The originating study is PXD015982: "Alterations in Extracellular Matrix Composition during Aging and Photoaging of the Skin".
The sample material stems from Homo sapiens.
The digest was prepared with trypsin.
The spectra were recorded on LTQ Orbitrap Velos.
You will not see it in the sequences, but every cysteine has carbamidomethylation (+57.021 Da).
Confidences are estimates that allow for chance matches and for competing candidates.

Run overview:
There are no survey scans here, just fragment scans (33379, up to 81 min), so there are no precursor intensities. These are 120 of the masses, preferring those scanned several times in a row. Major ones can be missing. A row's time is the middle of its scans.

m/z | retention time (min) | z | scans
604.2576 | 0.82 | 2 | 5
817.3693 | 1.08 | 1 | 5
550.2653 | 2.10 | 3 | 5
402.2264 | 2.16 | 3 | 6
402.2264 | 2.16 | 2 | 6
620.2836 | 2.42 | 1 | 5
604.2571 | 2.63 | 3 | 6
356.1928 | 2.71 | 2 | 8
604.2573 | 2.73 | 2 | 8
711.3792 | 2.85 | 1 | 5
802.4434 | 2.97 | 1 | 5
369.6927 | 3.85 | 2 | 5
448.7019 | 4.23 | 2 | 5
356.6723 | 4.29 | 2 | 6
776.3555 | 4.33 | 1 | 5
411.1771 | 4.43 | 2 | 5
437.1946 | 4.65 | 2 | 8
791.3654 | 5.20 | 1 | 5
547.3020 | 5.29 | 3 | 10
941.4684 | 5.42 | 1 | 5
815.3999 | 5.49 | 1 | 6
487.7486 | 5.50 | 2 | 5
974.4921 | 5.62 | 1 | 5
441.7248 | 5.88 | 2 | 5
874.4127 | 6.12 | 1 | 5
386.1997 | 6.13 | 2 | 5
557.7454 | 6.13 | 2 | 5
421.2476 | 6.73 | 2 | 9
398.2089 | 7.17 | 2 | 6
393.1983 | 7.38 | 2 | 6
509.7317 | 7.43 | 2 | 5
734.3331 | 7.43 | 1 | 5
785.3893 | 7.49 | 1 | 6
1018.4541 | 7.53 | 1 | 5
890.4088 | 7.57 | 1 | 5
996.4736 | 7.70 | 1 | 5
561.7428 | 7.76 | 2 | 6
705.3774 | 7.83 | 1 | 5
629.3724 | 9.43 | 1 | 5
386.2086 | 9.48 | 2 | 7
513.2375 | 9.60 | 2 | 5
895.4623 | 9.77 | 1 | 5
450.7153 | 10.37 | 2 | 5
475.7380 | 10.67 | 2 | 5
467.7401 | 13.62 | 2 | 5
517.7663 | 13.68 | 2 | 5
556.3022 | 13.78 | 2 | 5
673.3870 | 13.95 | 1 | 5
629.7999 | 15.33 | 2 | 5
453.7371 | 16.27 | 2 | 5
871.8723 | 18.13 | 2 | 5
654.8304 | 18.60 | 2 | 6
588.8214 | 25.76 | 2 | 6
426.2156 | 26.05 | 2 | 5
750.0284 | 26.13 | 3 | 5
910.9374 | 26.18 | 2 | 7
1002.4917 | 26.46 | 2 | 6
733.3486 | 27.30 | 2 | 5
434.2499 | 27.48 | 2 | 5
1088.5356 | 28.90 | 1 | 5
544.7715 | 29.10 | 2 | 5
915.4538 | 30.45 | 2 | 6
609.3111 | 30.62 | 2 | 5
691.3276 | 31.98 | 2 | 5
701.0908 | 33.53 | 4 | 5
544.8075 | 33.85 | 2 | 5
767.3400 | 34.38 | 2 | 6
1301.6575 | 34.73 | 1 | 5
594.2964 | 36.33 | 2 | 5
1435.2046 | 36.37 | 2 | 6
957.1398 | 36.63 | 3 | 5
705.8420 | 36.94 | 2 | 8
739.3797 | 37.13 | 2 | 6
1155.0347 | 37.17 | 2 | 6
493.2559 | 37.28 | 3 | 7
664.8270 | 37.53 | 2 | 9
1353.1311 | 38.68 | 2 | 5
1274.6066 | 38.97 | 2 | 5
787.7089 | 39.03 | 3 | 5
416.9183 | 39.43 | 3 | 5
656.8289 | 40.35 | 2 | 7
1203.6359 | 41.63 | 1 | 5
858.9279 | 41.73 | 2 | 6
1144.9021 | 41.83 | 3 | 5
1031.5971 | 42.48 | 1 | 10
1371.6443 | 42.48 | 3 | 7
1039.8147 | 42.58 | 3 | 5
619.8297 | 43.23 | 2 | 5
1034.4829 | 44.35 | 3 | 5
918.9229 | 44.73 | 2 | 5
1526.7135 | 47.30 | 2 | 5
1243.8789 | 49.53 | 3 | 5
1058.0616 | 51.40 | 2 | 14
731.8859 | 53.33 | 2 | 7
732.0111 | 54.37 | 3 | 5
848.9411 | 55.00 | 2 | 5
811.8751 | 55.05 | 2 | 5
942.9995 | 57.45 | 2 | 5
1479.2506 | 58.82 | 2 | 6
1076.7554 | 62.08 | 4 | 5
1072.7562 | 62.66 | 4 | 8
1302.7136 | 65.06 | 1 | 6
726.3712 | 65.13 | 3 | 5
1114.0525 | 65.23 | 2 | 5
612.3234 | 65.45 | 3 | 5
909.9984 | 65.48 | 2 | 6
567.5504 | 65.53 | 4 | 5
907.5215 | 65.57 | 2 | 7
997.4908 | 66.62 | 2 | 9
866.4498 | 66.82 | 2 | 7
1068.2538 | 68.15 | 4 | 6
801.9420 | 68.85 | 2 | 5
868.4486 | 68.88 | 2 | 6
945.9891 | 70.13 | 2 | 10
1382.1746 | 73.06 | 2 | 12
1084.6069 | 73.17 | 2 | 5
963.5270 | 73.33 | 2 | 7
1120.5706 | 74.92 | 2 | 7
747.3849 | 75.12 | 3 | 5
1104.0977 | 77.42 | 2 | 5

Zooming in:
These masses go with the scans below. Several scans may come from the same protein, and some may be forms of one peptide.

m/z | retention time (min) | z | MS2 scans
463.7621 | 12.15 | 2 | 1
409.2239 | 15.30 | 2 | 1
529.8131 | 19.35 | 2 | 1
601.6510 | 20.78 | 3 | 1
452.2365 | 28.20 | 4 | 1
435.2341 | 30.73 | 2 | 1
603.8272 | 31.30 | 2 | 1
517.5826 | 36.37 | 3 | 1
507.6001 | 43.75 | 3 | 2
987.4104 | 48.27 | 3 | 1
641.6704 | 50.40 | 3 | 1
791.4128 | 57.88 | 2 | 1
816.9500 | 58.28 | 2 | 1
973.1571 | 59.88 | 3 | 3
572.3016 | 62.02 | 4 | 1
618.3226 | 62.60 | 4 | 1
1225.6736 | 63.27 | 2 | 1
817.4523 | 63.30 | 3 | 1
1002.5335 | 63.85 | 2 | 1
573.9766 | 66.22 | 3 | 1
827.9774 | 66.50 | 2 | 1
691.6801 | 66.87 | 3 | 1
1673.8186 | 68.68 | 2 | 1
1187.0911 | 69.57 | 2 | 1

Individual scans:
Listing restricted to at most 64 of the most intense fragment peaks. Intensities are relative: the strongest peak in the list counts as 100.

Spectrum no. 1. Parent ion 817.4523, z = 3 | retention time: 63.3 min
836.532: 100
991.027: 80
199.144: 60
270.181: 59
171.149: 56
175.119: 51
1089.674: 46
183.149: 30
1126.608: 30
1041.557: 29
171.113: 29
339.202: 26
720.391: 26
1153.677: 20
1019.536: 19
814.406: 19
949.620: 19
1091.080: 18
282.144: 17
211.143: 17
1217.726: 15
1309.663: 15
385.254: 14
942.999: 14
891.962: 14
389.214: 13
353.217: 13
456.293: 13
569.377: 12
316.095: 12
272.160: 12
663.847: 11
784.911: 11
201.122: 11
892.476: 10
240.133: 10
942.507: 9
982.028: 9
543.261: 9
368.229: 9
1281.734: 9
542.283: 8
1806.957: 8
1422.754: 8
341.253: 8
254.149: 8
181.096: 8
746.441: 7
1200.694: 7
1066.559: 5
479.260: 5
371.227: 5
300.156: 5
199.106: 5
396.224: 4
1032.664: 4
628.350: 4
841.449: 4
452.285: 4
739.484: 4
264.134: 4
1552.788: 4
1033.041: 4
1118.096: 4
Best candidate: VVAVTPTTLELGWLRPQAEVDR
Conf.: firm, 99%
Peaks accounted for:
- internal-VA, 171.113
- a2, 171.149
- y1, 175.119
- internal-TP-18, 181.096
- internal-TP, 199.106
- b2, 199.144
- internal-VT, 201.122
- internal-AVT-18, 254.149
- b3, 270.181
- internal-AVT, 272.160
- internal-TPT-18, 282.144
- internal-TPT, 300.156
- internal-VAVT, 371.227
- y3, 389.214
- b5-18, 452.285
- internal-PTTLE, 542.283
- y11^2, 663.847
- y12^2, 720.391
- y13^2, 784.911
- y7, 814.406
- y14^2, 841.449
- y16^2, 942.507
- y17-18^2, 982.028
- y17^2, 991.027
- y18-17^2, 1033.041
- y18^2, 1041.557
- y9-17, 1066.559
- y19^2, 1091.080
- y20-17^2, 1118.096
- y20^2, 1126.608
- y11-17, 1309.663
- y12-17, 1422.754
Probable second peptide in the scan: AAPLQGM[+15.9949]LPGLLAPLR (2+), giving b3 240.133, b4 353.217, y3 385.254, y4 456.293, y5 569.377, y7 739.484, y8 836.532, y9 949.620, y11 1153.677, y12 1281.734

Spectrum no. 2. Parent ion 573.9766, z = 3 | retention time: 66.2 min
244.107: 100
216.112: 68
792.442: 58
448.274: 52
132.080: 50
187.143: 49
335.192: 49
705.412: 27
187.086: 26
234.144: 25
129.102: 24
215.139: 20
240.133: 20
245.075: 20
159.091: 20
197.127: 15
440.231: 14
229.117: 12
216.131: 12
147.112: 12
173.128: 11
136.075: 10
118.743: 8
Best candidate: GWITIDEISGSIITSK
Conf.: good, 90%
Peaks accounted for:
- y1-18, 129.102
- y1, 147.112
- immonium W, 159.091
- internal-IT-28, 187.143
- internal-IT-18, 197.127
- internal-IT, 215.139
- a2, 216.112
- y2-18, 216.131
- internal-ID, 229.117
- y2, 234.144
- b2, 244.107
- internal-DE, 245.075
- y3, 335.192
- b4-18, 440.231
- y4, 448.274
- y7, 705.412
- y8, 792.442

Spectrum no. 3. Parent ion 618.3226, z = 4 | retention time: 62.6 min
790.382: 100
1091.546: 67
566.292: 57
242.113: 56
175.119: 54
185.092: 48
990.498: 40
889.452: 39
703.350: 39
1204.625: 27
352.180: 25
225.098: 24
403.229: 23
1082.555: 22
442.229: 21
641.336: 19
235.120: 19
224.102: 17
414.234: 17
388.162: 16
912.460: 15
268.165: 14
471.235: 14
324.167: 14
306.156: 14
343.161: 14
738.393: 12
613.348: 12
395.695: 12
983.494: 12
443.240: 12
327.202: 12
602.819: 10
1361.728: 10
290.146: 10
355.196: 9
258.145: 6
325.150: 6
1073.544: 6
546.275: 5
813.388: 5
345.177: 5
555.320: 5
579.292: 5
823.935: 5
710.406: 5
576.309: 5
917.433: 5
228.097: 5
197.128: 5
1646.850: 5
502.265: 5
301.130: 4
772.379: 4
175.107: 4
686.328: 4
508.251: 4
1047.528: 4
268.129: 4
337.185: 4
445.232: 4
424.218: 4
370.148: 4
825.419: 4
Best candidate: SPGLFSVHPSTGVITTVSHYLDR
Conf.: firm, 99%
Peaks accounted for:
- y1, 175.119
- b2, 185.092
- b3-18, 224.102
- internal-SH, 225.098
- y5^3, 235.120
- b3, 242.113
- internal-TGV, 258.145
- internal-PGL, 268.165
- y2, 290.146
- internal-HY, 301.130
- internal-SVH-18, 306.156
- internal-SVH, 324.167
- a4, 327.202
- b4-18, 337.185
- internal-PSTG, 343.161
- internal-STGV, 345.177
- y5^2, 352.180
- b4, 355.196
- internal-SHY-18, 370.148
- internal-SHY, 388.162
- y6^2, 395.695
- y3, 403.229
- internal-PSTGV, 442.229
- y7^2, 445.232
- internal-FSVH, 471.235
- b5, 502.265
- y9^2, 546.275
- y4, 566.292
- y10^2, 602.819
- y5-17, 686.328
- y5, 703.350
- y6-18, 772.379
- y6, 790.382
- b8, 825.419
- y7, 889.452
- y8, 990.498
- y9-18, 1073.544
- y9, 1091.546
- y10, 1204.625
- b14-18, 1361.728

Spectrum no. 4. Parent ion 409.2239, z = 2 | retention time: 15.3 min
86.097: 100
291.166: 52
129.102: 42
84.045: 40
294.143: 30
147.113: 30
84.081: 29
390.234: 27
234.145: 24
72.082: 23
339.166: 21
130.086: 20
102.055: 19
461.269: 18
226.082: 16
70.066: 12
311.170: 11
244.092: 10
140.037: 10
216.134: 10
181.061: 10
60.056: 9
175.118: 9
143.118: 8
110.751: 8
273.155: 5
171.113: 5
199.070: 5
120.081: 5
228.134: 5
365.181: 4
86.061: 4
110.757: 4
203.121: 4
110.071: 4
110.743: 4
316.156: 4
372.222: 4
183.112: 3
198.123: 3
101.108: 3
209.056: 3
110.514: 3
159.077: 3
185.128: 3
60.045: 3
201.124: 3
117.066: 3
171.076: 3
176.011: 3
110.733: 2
Best candidate: ENLAVGSK
Conf.: firm, 99%
Peaks accounted for:
- immonium S, 60.045
- immonium V, 72.082
- immonium E-18, 84.045
- immonium K-17, 84.081
- immonium L/I, 86.097
- immonium K, 101.108
- a1, 102.055
- y1-18, 129.102
- y1-17, 130.086
- internal-AV-28, 143.118
- y1, 147.113
- internal-AV, 171.113
- internal-LA, 185.128
- y2-18, 216.134
- b2-18, 226.082
- internal-NL, 228.134
- y2, 234.145
- b2, 244.092
- y3-18, 273.155
- y3, 291.166
- b3-18, 339.166
- y4-18, 372.222
- y4, 390.234
- y5, 461.269

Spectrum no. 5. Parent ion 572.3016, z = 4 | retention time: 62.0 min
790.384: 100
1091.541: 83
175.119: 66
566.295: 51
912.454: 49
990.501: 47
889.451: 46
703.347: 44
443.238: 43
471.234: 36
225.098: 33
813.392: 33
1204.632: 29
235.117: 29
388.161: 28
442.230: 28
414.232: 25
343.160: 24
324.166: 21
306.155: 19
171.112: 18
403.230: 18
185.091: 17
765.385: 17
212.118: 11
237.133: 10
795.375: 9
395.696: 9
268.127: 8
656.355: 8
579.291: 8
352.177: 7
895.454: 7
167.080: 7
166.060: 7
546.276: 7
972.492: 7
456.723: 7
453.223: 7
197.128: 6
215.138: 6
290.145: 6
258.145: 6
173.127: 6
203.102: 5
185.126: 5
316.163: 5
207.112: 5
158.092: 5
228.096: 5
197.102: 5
Against scan 3, this peptide measures about 184.08 Da lighter. Shared peaks include that scan's y5^2, y6, y6^2, y7, y8, y9, y9^2 and y10. Shifted by that mass: that scan's b4 to 171.112 (b2 here).
Best candidate: GLFSVHPSTGVITTVSHYLDR
Conf.: firm, 99%
Peaks accounted for:
- y1-17, 158.092
- internal-PS-18, 167.080
- b2, 171.112
- y1, 175.119
- internal-PS, 185.091
- internal-SH-28, 197.102
- internal-IT-18, 197.128
- internal-TT, 203.102
- internal-IT, 215.138
- internal-SH, 225.098
- internal-HP, 235.117
- internal-VH, 237.133
- internal-TGV, 258.145
- y2, 290.145
- internal-SVH-18, 306.155
- internal-SVH, 324.166
- internal-PSTG, 343.160
- y5^2, 352.177
- internal-SHY, 388.161
- y6^2, 395.696
- y3, 403.230
- internal-PSTGV, 442.230
- internal-FSVH, 471.234
- y9^2, 546.276
- y4, 566.295
- y5, 703.347
- y6, 790.384
- y7, 889.451
- y8-18, 972.492
- y8, 990.501
- y9, 1091.541
- y10, 1204.632

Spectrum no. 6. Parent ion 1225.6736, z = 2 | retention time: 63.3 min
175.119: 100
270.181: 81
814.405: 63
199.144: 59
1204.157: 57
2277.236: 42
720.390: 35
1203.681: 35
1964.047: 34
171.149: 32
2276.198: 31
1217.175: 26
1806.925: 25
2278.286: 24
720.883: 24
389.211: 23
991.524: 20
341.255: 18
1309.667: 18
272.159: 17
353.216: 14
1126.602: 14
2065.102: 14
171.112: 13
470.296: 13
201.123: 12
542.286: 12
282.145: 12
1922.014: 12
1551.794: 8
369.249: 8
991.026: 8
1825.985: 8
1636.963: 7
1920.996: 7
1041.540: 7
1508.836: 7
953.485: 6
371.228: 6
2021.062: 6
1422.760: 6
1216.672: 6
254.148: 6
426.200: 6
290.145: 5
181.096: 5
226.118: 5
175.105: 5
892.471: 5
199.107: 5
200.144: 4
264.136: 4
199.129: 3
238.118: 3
Same neutral mass as scan 1, at another charge and at about the same time. Shared peaks include scan 1's b3, y1, y3, y7, y12^2, y17^2, y18^2 and y20^2.
Best candidate: VVAVTPTTLELGWLRPQAEVDR
Conf.: good, 90%
Peaks accounted for:
- internal-VA, 171.112
- a2, 171.149
- y1, 175.119
- internal-TP-18, 181.096
- internal-TP, 199.107
- b2, 199.144
- internal-VT, 201.123
- internal-PQ, 226.118
- internal-AVT-18, 254.148
- b3, 270.181
- internal-AVT, 272.159
- y2, 290.145
- a4, 341.255
- b4, 369.249
- internal-VAVT, 371.228
- y3, 389.211
- internal-PQAE, 426.200
- b5, 470.296
- y12^2, 720.390
- y7, 814.405
- y8-17, 953.485
- y17^2, 991.026
- y18^2, 1041.540
- y20^2, 1126.602
- prec-18^2, 1216.672
- y11-17, 1309.667
- y13-17, 1551.794

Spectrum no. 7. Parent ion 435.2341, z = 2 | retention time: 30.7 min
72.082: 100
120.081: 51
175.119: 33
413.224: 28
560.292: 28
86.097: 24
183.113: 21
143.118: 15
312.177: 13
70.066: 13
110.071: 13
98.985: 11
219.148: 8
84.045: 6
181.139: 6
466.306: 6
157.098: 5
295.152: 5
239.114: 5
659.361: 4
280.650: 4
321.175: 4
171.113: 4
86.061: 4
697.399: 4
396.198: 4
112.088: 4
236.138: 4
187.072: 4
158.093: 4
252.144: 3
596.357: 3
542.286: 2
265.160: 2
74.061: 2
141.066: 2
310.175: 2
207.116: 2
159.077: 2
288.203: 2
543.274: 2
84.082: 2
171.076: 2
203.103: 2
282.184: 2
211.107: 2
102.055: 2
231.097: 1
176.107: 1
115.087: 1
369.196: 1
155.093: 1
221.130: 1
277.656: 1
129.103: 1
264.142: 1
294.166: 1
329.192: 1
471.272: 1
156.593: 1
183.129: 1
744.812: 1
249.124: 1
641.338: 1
Best candidate: [-17.0265]-QVVFTHR
Conf.: firm, 99%
Peaks accounted for:
- immonium V, 72.082
- immonium T, 74.061
- a1, 84.045
- immonium H, 110.071
- immonium R-17, 112.088
- immonium F, 120.081
- y1-17, 158.093
- y1, 175.119
- a2, 183.113
- b2, 211.107
- internal-FT-28, 221.130
- internal-TH, 239.114
- internal-FT, 249.124
- y4^2, 280.650
- y2-18, 294.166
- y2-17, 295.152
- b3, 310.175
- y2, 312.177
- y5-18^2, 321.175
- y3-17, 396.198
- y3, 413.224
- y4-18, 542.286
- y4, 560.292
- y5, 659.361

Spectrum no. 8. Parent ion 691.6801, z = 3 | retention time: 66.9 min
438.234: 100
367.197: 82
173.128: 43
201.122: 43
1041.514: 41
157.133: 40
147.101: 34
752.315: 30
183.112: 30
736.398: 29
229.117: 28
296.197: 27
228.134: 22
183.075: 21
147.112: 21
Best candidate: VTIAQGYDALSSMANIAGYK
Conf.: good, 90%
Peaks accounted for:
- y1, 147.112
- a2, 173.128
- b2-18, 183.112
- b2, 201.122
- internal-NI, 228.134
- b3-18, 296.197
- y3, 367.197
- y4, 438.234
- y7, 736.398
- y10, 1041.514

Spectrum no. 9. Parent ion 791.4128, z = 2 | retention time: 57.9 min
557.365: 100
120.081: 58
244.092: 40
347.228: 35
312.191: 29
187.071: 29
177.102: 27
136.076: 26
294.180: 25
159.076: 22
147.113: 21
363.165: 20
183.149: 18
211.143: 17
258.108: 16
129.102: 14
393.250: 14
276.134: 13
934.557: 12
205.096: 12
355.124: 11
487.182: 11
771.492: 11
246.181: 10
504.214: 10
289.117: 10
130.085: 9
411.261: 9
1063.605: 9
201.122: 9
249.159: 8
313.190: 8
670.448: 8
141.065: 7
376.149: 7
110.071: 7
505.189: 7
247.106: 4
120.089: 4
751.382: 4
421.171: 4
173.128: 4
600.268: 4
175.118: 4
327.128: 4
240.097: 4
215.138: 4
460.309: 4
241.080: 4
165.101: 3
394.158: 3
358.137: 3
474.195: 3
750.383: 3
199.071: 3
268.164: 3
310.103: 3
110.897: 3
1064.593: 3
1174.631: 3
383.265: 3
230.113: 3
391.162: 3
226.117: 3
Best candidate: N[+0.9840]AGFQEYTIPITVK
Conf.: firm, 98%
Peaks accounted for:
- immonium F, 120.081
- y1-18, 129.102
- y1-17, 130.085
- immonium Y, 136.076
- y1, 147.113
- a2, 159.076
- internal-TV-28, 173.128
- internal-GF-28, 177.102
- internal-IP-28, 183.149
- b2, 187.071
- internal-TV, 201.122
- internal-GF, 205.096
- internal-IP, 211.143
- internal-TI, 215.138
- internal-QE-28, 230.113
- internal-QE-18, 240.097
- b3, 244.092
- y2, 246.181
- internal-QE, 258.108
- internal-FQ, 276.134
- internal-TIP-18, 294.180
- internal-TIP, 312.191
- y3, 347.228
- a4, 363.165
- internal-EYT-18, 376.149
- b4, 391.162
- internal-EYT, 394.158
- internal-PITV, 411.261
- internal-QEY, 421.171
- y4, 460.309
- y5, 557.365
- y6, 670.448
- y7, 771.492
- y8, 934.557
- y9, 1063.605
- y10-17, 1174.631

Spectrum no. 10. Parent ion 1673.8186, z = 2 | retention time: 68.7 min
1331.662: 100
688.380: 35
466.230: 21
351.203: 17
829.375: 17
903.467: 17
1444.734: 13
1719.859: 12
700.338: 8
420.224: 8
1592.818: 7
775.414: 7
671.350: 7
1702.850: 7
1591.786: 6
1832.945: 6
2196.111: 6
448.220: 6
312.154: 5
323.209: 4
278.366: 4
Best candidate: TEWTPAPGPVDAYEIQFIPTTEGASPPFTAR
Conf.: good, 90%
Peaks accounted for:
- internal-PVD, 312.154
- internal-PGPV, 351.203
- internal-PAPGP, 420.224
- internal-PGPVD, 466.230
- y6-17, 671.350
- y6, 688.380
- y7, 775.414
- y9, 903.467
- y13, 1331.662
- y14, 1444.734
- y15, 1591.786
- y16-17, 1702.850
- y16, 1719.859
- y17, 1832.945
- y20, 2196.111

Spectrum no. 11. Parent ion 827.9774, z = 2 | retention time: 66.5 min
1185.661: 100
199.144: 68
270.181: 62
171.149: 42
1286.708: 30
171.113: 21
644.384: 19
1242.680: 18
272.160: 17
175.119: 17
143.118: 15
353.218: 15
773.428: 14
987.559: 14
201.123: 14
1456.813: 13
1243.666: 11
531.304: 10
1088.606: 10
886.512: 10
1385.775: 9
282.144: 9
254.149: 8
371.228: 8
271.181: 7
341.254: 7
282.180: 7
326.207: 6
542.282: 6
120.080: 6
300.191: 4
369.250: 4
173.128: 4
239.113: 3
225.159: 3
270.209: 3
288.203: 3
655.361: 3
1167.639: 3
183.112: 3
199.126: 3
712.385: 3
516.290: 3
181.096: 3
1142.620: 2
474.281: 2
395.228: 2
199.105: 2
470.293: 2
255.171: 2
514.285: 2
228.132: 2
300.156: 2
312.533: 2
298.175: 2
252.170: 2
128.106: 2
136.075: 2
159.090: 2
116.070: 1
Compared with scan 6, the neutral mass is about 795.39 Da lighter. Recurring here: that scan's b2, b3, b4, b5 and y1.
Best candidate: VVAVTPTTLELGWLR
Conf.: firm, 99%
Peaks accounted for:
- internal-VA-28, 143.118
- immonium W, 159.090
- internal-VA, 171.113
- a2, 171.149
- internal-VT-28, 173.128
- y1, 175.119
- internal-TP-18, 181.096
- internal-VT-18, 183.112
- internal-TP, 199.105
- b2, 199.144
- internal-VT, 201.123
- b3-18, 252.170
- internal-AVT-18, 254.149
- b3, 270.181
- internal-AVT, 272.160
- internal-TPT-18, 282.144
- y2, 288.203
- internal-VTP, 298.175
- internal-TPT, 300.156
- a4, 341.254
- b4, 369.250
- internal-VAVT, 371.228
- b5, 470.293
- y3, 474.281
- y4, 531.304
- internal-PTTLE, 542.282
- y5, 644.384
- internal-PTTLEL, 655.361
- y6, 773.428
- y7, 886.512
- y8, 987.559
- y9, 1088.606
- y10-18, 1167.639
- y10, 1185.661
- y11, 1286.708
- y12, 1385.775
- y13, 1456.813

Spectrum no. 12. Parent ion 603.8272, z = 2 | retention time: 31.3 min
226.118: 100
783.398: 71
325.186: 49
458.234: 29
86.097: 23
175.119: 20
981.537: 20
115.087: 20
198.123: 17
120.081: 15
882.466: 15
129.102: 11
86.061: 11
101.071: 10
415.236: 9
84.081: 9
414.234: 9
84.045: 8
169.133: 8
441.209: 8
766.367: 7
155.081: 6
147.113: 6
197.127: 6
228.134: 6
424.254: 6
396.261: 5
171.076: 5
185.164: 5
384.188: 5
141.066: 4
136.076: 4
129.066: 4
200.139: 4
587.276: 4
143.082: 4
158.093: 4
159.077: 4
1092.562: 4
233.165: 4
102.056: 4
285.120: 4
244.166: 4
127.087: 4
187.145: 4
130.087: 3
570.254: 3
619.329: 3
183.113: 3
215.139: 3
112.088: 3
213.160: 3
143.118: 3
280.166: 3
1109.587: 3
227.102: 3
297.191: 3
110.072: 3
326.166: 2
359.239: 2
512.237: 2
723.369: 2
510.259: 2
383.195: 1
Best candidate: PQVVPVEGPER
Conf.: firm, 99%
Peaks accounted for:
- immonium E-18, 84.045
- immonium Q, 101.071
- immonium E, 102.056
- immonium R-17, 112.088
- internal-GP-28, 127.087
- internal-GP, 155.081
- y1-17, 158.093
- internal-VP-28, 169.133
- y1, 175.119
- internal-VP, 197.127
- a2, 198.123
- internal-QV-28, 200.139
- b2, 226.118
- internal-PE, 227.102
- internal-QV, 228.134
- a3, 297.191
- b3, 325.186
- y7-18^2, 383.195
- y3-17, 384.188
- a4, 396.261
- b4, 424.254
- y4-17, 441.209
- y4, 458.234
- y5-17, 570.254
- y5, 587.276
- y7-17, 766.367
- y7, 783.398
- y8, 882.466
- y9, 981.537
- y10-17, 1092.562
- y10, 1109.587

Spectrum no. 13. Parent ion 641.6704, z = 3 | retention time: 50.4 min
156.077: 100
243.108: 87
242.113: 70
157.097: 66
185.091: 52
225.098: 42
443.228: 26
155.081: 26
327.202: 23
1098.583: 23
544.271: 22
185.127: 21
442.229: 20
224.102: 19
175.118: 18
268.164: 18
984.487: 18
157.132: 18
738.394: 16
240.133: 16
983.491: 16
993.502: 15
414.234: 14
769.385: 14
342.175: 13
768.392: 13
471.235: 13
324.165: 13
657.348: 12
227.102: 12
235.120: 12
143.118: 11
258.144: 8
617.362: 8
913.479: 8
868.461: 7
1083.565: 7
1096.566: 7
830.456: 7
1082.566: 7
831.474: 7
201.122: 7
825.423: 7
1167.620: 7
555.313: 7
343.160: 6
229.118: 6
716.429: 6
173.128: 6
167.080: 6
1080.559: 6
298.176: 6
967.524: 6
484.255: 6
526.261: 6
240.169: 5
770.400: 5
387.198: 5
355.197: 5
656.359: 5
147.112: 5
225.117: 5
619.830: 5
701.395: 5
Relative to scan 3, the neutral mass is about 547.27 Da lighter. Shared peaks include scan 3's b2, b3, b4 and b8. Shifted by that mass: scan 3's y5 to 156.077 (y1 here), y6 to 243.108 (y2 here), y7 to 342.175 (y3 here), y8 to 443.228 (y4 here), y9 to 544.271 (y5 here).
Best candidate: SPGLFSVHPSTGVITTVSH
Conf.: firm, 99%
Peaks accounted for:
- internal-PG, 155.081
- y1, 156.077
- a2, 157.097
- b2-18, 167.080
- internal-TV-28, 173.128
- b2, 185.091
- internal-TV, 201.122
- b3-18, 224.102
- y2-18, 225.098
- internal-HP, 235.120
- internal-TGV-18, 240.133
- b3, 242.113
- y2, 243.108
- internal-TGV, 258.144
- internal-PGL, 268.164
- y3-18, 324.165
- a4, 327.202
- y3, 342.175
- internal-PSTG, 343.160
- b4, 355.197
- internal-PSTGV, 442.229
- y4, 443.228
- internal-FSVH, 471.235
- b5-18, 484.255
- y5-18, 526.261
- y5, 544.271
- internal-PSTGVI, 555.313
- b8, 825.423
- y11-18, 1080.559
- y11, 1098.583

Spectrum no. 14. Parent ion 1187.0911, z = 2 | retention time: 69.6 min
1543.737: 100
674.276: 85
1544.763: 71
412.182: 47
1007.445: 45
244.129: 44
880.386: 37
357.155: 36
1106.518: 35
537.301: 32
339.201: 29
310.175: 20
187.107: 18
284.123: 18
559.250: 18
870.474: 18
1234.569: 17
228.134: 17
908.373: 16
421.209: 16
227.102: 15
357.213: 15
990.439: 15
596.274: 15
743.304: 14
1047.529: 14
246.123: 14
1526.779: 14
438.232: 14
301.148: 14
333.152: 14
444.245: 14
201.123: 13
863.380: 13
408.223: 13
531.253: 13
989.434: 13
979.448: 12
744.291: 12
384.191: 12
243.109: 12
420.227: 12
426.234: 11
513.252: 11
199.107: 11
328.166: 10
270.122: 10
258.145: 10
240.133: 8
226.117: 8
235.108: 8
Best candidate: SVGLSWTVPEGQFDSFVVQYK
Conf.: good, 90%
Peaks accounted for:
- b2, 187.107
- b3-18, 226.117
- internal-GLS-18, 240.133
- b3, 244.129
- internal-GLS, 258.145
- internal-PEG, 284.123
- y2, 310.175
- internal-GQF, 333.152
- b4-18, 339.201
- b4, 357.213
- internal-PEGQ, 412.182
- y3-17, 421.209
- b5-18, 426.234
- y3, 438.232
- b5, 444.245
- y4, 537.301
- internal-PEGQF, 559.250
- internal-PEGQFD, 674.276
- y7, 870.474
- y13, 1543.737

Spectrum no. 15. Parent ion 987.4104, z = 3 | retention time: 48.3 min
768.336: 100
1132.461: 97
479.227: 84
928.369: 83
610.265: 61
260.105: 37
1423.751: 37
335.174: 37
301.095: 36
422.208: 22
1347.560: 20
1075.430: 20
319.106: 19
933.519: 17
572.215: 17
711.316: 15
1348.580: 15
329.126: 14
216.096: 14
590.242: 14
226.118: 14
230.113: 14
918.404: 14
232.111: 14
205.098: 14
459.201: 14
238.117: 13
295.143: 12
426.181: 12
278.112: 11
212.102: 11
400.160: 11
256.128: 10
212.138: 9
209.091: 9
Best candidate: VCSANGFMTQTTNNSSQGFCGTMGSGMK
Conf.: good, 90%
Peaks accounted for:
- internal-GF, 205.098
- internal-TQ-18, 212.102
- internal-TN, 216.096
- internal-TQ, 230.113
- a2, 232.111
- b2, 260.105
- internal-CSA-18, 301.095
- internal-CSA, 319.106
- b3-18, 329.126
- y3, 335.174
- b4-18, 400.160
- y4, 422.208
- y5, 479.227
- b6-17, 572.215
- y6, 610.265
- y7, 711.316
- y8, 768.336
- y9, 928.369
- y10, 1075.430
- y11, 1132.461
- y13, 1347.560

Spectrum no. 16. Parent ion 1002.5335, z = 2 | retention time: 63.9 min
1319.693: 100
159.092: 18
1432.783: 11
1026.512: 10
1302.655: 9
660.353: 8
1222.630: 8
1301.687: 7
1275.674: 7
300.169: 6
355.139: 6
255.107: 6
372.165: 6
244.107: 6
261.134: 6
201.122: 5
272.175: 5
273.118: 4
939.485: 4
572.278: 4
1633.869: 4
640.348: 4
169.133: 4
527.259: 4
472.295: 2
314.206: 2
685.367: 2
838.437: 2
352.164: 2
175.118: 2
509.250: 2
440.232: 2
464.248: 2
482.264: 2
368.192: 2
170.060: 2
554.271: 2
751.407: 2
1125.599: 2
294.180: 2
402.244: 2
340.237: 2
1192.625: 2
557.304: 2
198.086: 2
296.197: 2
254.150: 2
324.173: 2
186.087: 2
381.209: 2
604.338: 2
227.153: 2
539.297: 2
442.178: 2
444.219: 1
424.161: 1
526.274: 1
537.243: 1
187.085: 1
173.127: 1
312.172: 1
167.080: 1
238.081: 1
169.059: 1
Best candidate: WGQSLLPPVSTSFTTGGLR
Conf.: firm, 99%
Peaks accounted for:
- immonium W, 159.092
- internal-SL-28, 173.127
- y1, 175.118
- internal-GQ, 186.087
- internal-SL, 201.122
- b2, 244.107
- internal-GQS-18, 255.107
- internal-GQS, 273.118
- internal-PPV, 294.180
- internal-SLL-18, 296.197
- internal-SLL, 314.206
- b3-17, 355.139
- b3, 372.165
- internal-PPVS, 381.209
- y4, 402.244
- b5-18, 554.271
- b5, 572.278
- y6, 604.338
- y13^2, 660.353
- b6, 685.367
- y7, 751.407
- y8, 838.437
- y9, 939.485
- y10, 1026.512
- y11, 1125.599
- y12, 1222.630
- y13-18, 1301.687
- y13-17, 1302.655
- y13, 1319.693
- y14, 1432.783

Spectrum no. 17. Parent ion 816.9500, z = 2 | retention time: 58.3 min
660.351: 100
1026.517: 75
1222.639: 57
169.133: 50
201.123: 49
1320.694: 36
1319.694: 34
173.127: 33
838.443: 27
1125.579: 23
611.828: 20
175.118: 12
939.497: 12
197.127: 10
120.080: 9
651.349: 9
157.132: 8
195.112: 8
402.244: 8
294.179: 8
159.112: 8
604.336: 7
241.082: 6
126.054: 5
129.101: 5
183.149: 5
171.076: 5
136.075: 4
Relative to scan 16, the neutral mass is about 371.17 Da lighter. Shared peaks include scan 16's y6, y8, y9, y10, y11, y12, y13 and y13^2.
Best candidate: SLLPPVSTSFTTGGLR
Conf.: firm, 99%
Peaks accounted for:
- immonium F, 120.080
- internal-PV-28, 169.133
- a2, 173.127
- y1, 175.118
- internal-PP, 195.112
- internal-PV, 197.127
- b2, 201.123
- internal-PPV, 294.179
- y4, 402.244
- y6, 604.336
- y12^2, 611.828
- y13-18^2, 651.349
- y13^2, 660.351
- y8, 838.443
- y9, 939.497
- y10, 1026.517
- y11, 1125.579
- y12, 1222.639
- y13, 1319.694
- y13 iso1, 1320.694

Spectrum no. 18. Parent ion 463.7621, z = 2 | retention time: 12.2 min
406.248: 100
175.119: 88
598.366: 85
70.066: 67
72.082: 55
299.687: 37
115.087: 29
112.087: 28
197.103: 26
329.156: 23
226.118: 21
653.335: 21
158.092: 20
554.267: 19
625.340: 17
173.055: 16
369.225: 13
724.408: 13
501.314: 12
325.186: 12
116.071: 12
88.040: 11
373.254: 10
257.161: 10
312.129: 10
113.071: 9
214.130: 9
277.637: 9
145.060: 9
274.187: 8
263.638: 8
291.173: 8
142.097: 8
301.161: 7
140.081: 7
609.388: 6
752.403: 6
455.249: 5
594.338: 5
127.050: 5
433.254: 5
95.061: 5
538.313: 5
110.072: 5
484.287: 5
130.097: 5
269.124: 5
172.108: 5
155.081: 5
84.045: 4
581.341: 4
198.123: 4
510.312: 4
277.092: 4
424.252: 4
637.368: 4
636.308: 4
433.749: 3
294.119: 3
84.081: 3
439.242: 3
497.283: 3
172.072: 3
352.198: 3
Best candidate: DGRPQVVR
Conf.: firm, 99%
Peaks accounted for:
- immonium P, 70.066
- immonium V, 72.082
- immonium Q-17, 84.045
- a1, 88.040
- immonium R-17, 112.087
- a2, 145.060
- y1-17, 158.092
- b2, 173.055
- y1, 175.119
- internal-PQ-28, 198.123
- internal-GR, 214.130
- internal-PQ, 226.118
- y2-17, 257.161
- b5-17^2, 269.124
- y2, 274.187
- b5^2, 277.637
- y5-17^2, 291.173
- y5^2, 299.687
- a3, 301.161
- b3-17, 312.129
- internal-PQV, 325.186
- b3, 329.156
- y6-17^2, 369.225
- y3, 373.254
- y7^2, 406.248
- internal-PQVV, 424.252
- internal-GRPQ, 439.242
- prec-17^2, 455.249
- y4-17, 484.287
- y4, 501.314
- b5, 554.267
- y5-17, 581.341
- y5, 598.366
- a6, 625.340
- b6-17, 636.308
- b6, 653.335
- a7, 724.408
- b7, 752.403

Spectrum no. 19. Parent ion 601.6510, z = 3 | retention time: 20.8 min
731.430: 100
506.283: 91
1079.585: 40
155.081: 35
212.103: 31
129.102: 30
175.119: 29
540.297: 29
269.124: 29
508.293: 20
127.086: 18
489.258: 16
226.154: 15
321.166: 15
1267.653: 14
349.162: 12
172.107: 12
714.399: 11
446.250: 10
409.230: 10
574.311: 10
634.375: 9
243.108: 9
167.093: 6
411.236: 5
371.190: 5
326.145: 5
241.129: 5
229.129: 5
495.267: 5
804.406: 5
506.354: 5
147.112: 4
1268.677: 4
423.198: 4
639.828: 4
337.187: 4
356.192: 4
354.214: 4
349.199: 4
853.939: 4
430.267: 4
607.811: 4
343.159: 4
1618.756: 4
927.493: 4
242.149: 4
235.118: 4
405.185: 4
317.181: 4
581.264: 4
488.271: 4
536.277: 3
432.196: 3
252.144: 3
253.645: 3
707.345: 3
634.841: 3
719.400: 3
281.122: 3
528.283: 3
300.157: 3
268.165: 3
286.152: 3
Best candidate: PGGGPGLSTPGGHPKPPHR
Conf.: firm, 99%
Peaks accounted for:
- a2, 127.086
- b2, 155.081
- y1, 175.119
- b3, 212.103
- internal-PK, 226.154
- internal-HP, 235.118
- a4, 241.129
- y4^2, 253.645
- internal-PGL, 268.165
- b4, 269.124
- internal-STPG, 343.159
- internal-PGGH, 349.162
- b6-18, 405.185
- y3, 409.230
- b6, 423.198
- y4-18, 488.271
- y4-17, 489.258
- y4, 506.283
- b7, 536.277
- y10^2, 540.297
- internal-PGGHPK, 574.311
- y5, 634.375
- y6-17, 714.399
- y6, 731.430
- y10, 1079.585
- y12, 1267.653

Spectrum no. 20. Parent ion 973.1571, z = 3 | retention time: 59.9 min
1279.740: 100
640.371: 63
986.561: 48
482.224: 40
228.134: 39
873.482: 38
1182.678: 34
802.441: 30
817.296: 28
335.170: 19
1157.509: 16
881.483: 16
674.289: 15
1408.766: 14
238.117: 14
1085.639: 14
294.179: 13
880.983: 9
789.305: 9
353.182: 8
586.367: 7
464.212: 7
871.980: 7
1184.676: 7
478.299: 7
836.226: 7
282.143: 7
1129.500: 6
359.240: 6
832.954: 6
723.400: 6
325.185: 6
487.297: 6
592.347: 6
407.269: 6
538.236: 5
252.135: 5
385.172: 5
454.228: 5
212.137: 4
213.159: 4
Best candidate: INLPPSTGCGCPPGTEPPVLASEVQALR
Conf.: good, 90%
Peaks accounted for:
- internal-VL, 213.159
- b2, 228.134
- internal-PPG, 252.135
- internal-PPS, 282.143
- internal-PPV, 294.179
- internal-NLP, 325.185
- internal-PPGT, 353.182
- y3, 359.240
- internal-PGTE, 385.172
- internal-PPVLA, 478.299
- internal-PPGTE, 482.224
- y4, 487.297
- y5, 586.367
- y12^2, 640.371
- b7, 723.400
- y7, 802.441
- y17-18^2, 871.980
- y8, 873.482
- y17^2, 880.983
- y17^2 iso1, 881.483
- y9, 986.561
- y10, 1085.639
- b11, 1157.509
- y11, 1182.678
- y12, 1279.740
- y13, 1408.766

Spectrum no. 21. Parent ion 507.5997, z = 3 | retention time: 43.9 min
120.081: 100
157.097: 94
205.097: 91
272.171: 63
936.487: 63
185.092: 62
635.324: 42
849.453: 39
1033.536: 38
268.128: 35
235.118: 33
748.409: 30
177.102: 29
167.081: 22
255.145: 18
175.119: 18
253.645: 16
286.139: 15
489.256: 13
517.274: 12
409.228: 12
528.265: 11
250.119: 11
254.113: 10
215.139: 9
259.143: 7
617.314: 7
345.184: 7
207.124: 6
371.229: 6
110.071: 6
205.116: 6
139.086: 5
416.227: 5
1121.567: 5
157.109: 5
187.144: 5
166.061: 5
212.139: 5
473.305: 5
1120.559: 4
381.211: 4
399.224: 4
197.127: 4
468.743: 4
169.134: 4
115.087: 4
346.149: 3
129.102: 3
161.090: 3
Best candidate: FGVPSPSTLEPHPR
Conf.: firm, 99%
Peaks accounted for:
- immonium H, 110.071
- immonium F, 120.081
- internal-GV-28, 129.102
- internal-GV, 157.097
- y1-18, 157.109
- internal-PS-18, 167.081
- internal-VP-28, 169.134
- y1, 175.119
- a2, 177.102
- internal-PS, 185.092
- internal-TL-28, 187.144
- internal-VP, 197.127
- b2, 205.097
- y3^2, 205.116
- internal-PH-28, 207.124
- internal-TL, 215.139
- internal-PH, 235.118
- y4^2, 253.645
- y2-17, 255.145
- internal-PST-18, 268.128
- y2, 272.171
- internal-PST, 286.139
- internal-VPSP, 381.211
- internal-PSTL, 399.224
- y3, 409.228
- y7-18^2, 416.227
- y8^2, 468.743
- y4-17, 489.256
- y9^2, 517.274
- internal-PSTLE, 528.265
- y5-18, 617.314
- y5, 635.324
- y6, 748.409
- y7, 849.453
- y8, 936.487
- y9, 1033.536
- y10, 1120.559
- y10 iso1, 1121.567

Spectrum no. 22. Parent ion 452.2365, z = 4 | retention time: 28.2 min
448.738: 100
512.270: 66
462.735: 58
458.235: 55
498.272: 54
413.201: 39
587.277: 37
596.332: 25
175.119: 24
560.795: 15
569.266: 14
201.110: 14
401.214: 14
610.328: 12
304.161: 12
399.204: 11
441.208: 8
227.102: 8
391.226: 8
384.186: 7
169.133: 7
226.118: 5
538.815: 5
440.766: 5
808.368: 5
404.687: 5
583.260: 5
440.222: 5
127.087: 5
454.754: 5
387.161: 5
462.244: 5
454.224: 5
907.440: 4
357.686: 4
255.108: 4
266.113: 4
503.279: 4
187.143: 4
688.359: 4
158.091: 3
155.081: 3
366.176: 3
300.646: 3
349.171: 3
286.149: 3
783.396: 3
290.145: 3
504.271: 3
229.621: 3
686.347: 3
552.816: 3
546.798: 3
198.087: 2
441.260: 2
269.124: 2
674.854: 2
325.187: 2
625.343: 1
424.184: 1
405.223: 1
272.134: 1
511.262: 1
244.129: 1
Against scan 12, the neutral mass is about 599.28 Da heavier. The peaks in common include scan 12's y1, y4, y5 and y7.
Best candidate: DRDGRPQVVPVEGPER
Conf.: firm, 99%
Peaks accounted for:
- internal-GP-28, 127.087
- internal-GP, 155.081
- y1-17, 158.091
- y1, 175.119
- y3^2, 201.110
- internal-PQ, 226.118
- internal-PE, 227.102
- y4^2, 229.621
- b2-17, 255.108
- b2, 272.134
- y2-18, 286.149
- b5^2, 300.646
- y2, 304.161
- internal-PQV, 325.187
- b6^2, 349.171
- y3-17, 384.186
- b3, 387.161
- y3, 401.214
- b7-17^2, 404.687
- b7^2, 413.201
- y4-18, 440.222
- y4-17, 441.208
- b8-17^2, 454.224
- y4, 458.235
- b8^2, 462.735
- b9^2, 512.270
- b10^2, 560.795
- y5-18, 569.266
- b5-17, 583.260
- y5, 587.277
- b11^2, 610.328
- b12^2, 674.854
- y6, 686.347
- y7, 783.396
- b7-17, 808.368
- b8-17, 907.440

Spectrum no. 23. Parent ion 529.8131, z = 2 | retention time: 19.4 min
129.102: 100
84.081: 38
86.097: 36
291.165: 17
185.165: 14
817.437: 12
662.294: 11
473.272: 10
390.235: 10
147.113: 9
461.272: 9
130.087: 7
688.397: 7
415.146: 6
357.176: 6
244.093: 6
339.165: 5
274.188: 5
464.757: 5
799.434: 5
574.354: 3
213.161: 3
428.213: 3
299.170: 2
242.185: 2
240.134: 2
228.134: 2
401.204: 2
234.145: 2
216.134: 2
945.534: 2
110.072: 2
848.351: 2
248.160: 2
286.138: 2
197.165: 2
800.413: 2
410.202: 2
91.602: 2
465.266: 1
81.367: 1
Compared with scan 4, this peptide measures about 241.18 Da heavier. Shared peaks include that scan's y1, y2, y3, y4 and y5.
Best candidate: IKENLAVGSK
Conf.: firm, 99%
Peaks accounted for:
- immonium K-17, 84.081
- immonium L/I, 86.097
- y1-18, 129.102
- y1-17, 130.087
- y1, 147.113
- y2-18, 216.134
- internal-AVG, 228.134
- y2, 234.145
- b2, 242.185
- y3, 291.165
- internal-NLA, 299.170
- internal-ENL-18, 339.165
- internal-ENL, 357.176
- y4, 390.235
- internal-ENLA, 428.213
- y5, 461.272
- y9-17^2, 464.757
- y9^2, 473.272
- y6, 574.354
- y7, 688.397
- y8-18, 799.434
- y8-17, 800.413
- y8, 817.437
- y9, 945.534

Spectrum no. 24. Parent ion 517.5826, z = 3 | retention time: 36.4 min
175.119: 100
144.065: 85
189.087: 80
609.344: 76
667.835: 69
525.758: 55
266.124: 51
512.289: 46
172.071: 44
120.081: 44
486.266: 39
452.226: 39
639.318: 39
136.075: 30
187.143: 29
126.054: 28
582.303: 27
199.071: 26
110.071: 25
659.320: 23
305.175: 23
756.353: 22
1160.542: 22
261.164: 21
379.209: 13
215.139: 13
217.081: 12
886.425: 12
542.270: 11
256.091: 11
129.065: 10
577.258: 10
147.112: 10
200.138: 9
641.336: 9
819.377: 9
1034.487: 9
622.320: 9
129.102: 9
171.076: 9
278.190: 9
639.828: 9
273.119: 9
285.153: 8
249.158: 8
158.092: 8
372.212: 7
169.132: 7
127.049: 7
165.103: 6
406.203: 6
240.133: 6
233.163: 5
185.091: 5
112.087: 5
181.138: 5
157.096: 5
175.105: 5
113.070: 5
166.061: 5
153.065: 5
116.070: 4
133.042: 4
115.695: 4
Best candidate: DTGNLFCTRPVDR
Conf.: firm, 99%
Peaks accounted for:
- immonium R-17, 112.087
- immonium F, 120.081
- immonium C(cam), 133.042
- y1-17, 158.092
- internal-GN, 172.071
- y1, 175.119
- a2, 189.087
- b2-18, 199.071
- b2, 217.081
- b3-18, 256.091
- y2-17, 273.119
- internal-GNL, 285.153
- y6^2, 372.212
- y7^2, 452.226
- y4, 486.266
- y8^2, 525.758
- y9^2, 582.303
- y10^2, 639.318
- y11-17^2, 659.320
- y11^2, 667.835
- y7-17, 886.425

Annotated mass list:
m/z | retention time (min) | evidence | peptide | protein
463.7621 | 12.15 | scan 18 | DGRPQVVR | TNXB
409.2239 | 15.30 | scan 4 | ENLAVGSK | DSC3
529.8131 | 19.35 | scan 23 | IKENLAVGSK | DSC3
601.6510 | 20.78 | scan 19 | PGGGPGLSTPGGHPKPPHR | SFPQ
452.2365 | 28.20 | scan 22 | DRDGRPQVVPVEGPER | TNXB
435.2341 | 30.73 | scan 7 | [-17.0265]-QVVFTHR | TNXB
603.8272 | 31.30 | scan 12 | PQVVPVEGPER | TNXB
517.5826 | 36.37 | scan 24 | DTGNLFCTRPVDR | DSC3
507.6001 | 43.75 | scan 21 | FGVPSPSTLEPHPR | TNXB (or a close relative)
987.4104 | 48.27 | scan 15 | VCSANGFMTQTTNNSSQGFCGTMGSGMK | DSC3
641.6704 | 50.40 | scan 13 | SPGLFSVHPSTGVITTVSH | DSC3
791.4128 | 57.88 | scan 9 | N[+0.9840]AGFQEYTIPITVK | DSC3
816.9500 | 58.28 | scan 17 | SLLPPVSTSFTTGGLR | TNXB
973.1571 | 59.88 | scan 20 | INLPPSTGCGCPPGTEPPVLASEVQALR | TNXB
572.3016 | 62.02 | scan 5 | GLFSVHPSTGVITTVSHYLDR | DSC3
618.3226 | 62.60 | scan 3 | SPGLFSVHPSTGVITTVSHYLDR | DSC3
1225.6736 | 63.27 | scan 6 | VVAVTPTTLELGWLRPQAEVDR | TNXB
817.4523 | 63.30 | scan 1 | VVAVTPTTLELGWLRPQAEVDR | TNXB
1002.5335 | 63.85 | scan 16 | WGQSLLPPVSTSFTTGGLR | TNXB
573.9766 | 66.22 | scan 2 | GWITIDEISGSIITSK | DSC3
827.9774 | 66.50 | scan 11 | VVAVTPTTLELGWLR | TNXB
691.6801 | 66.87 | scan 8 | VTIAQGYDALSSMANIAGYK | NNT
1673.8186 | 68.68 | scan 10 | TEWTPAPGPVDAYEIQFIPTTEGASPPFTAR | TNXB
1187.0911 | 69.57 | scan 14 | SVGLSWTVPEGQFDSFVVQYK | TNXB

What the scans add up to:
- Scans 1, 6, 7, 10, 11, 12, 14, 16, 17, 18, 20, 21 and 22: 12 peptides of Tenascin-X (TNXB, P22105). These scans cover residues 70-104, 767-797, 848-869, 1195-1210, 1791-1811, 2133-2140, 3689-3702 and 4005-4023 of its 4244 residues. 1 of the peptides could also come from a close relative.
- Scans 2, 3, 4, 5, 9, 13, 15, 23 and 24: 9 peptides of Desmocollin-3 (DSC3, Q14574). These scans cover residues 191-203, 291-313, 480-489, 516-531, 640-653 and 745-772 of its 896 residues.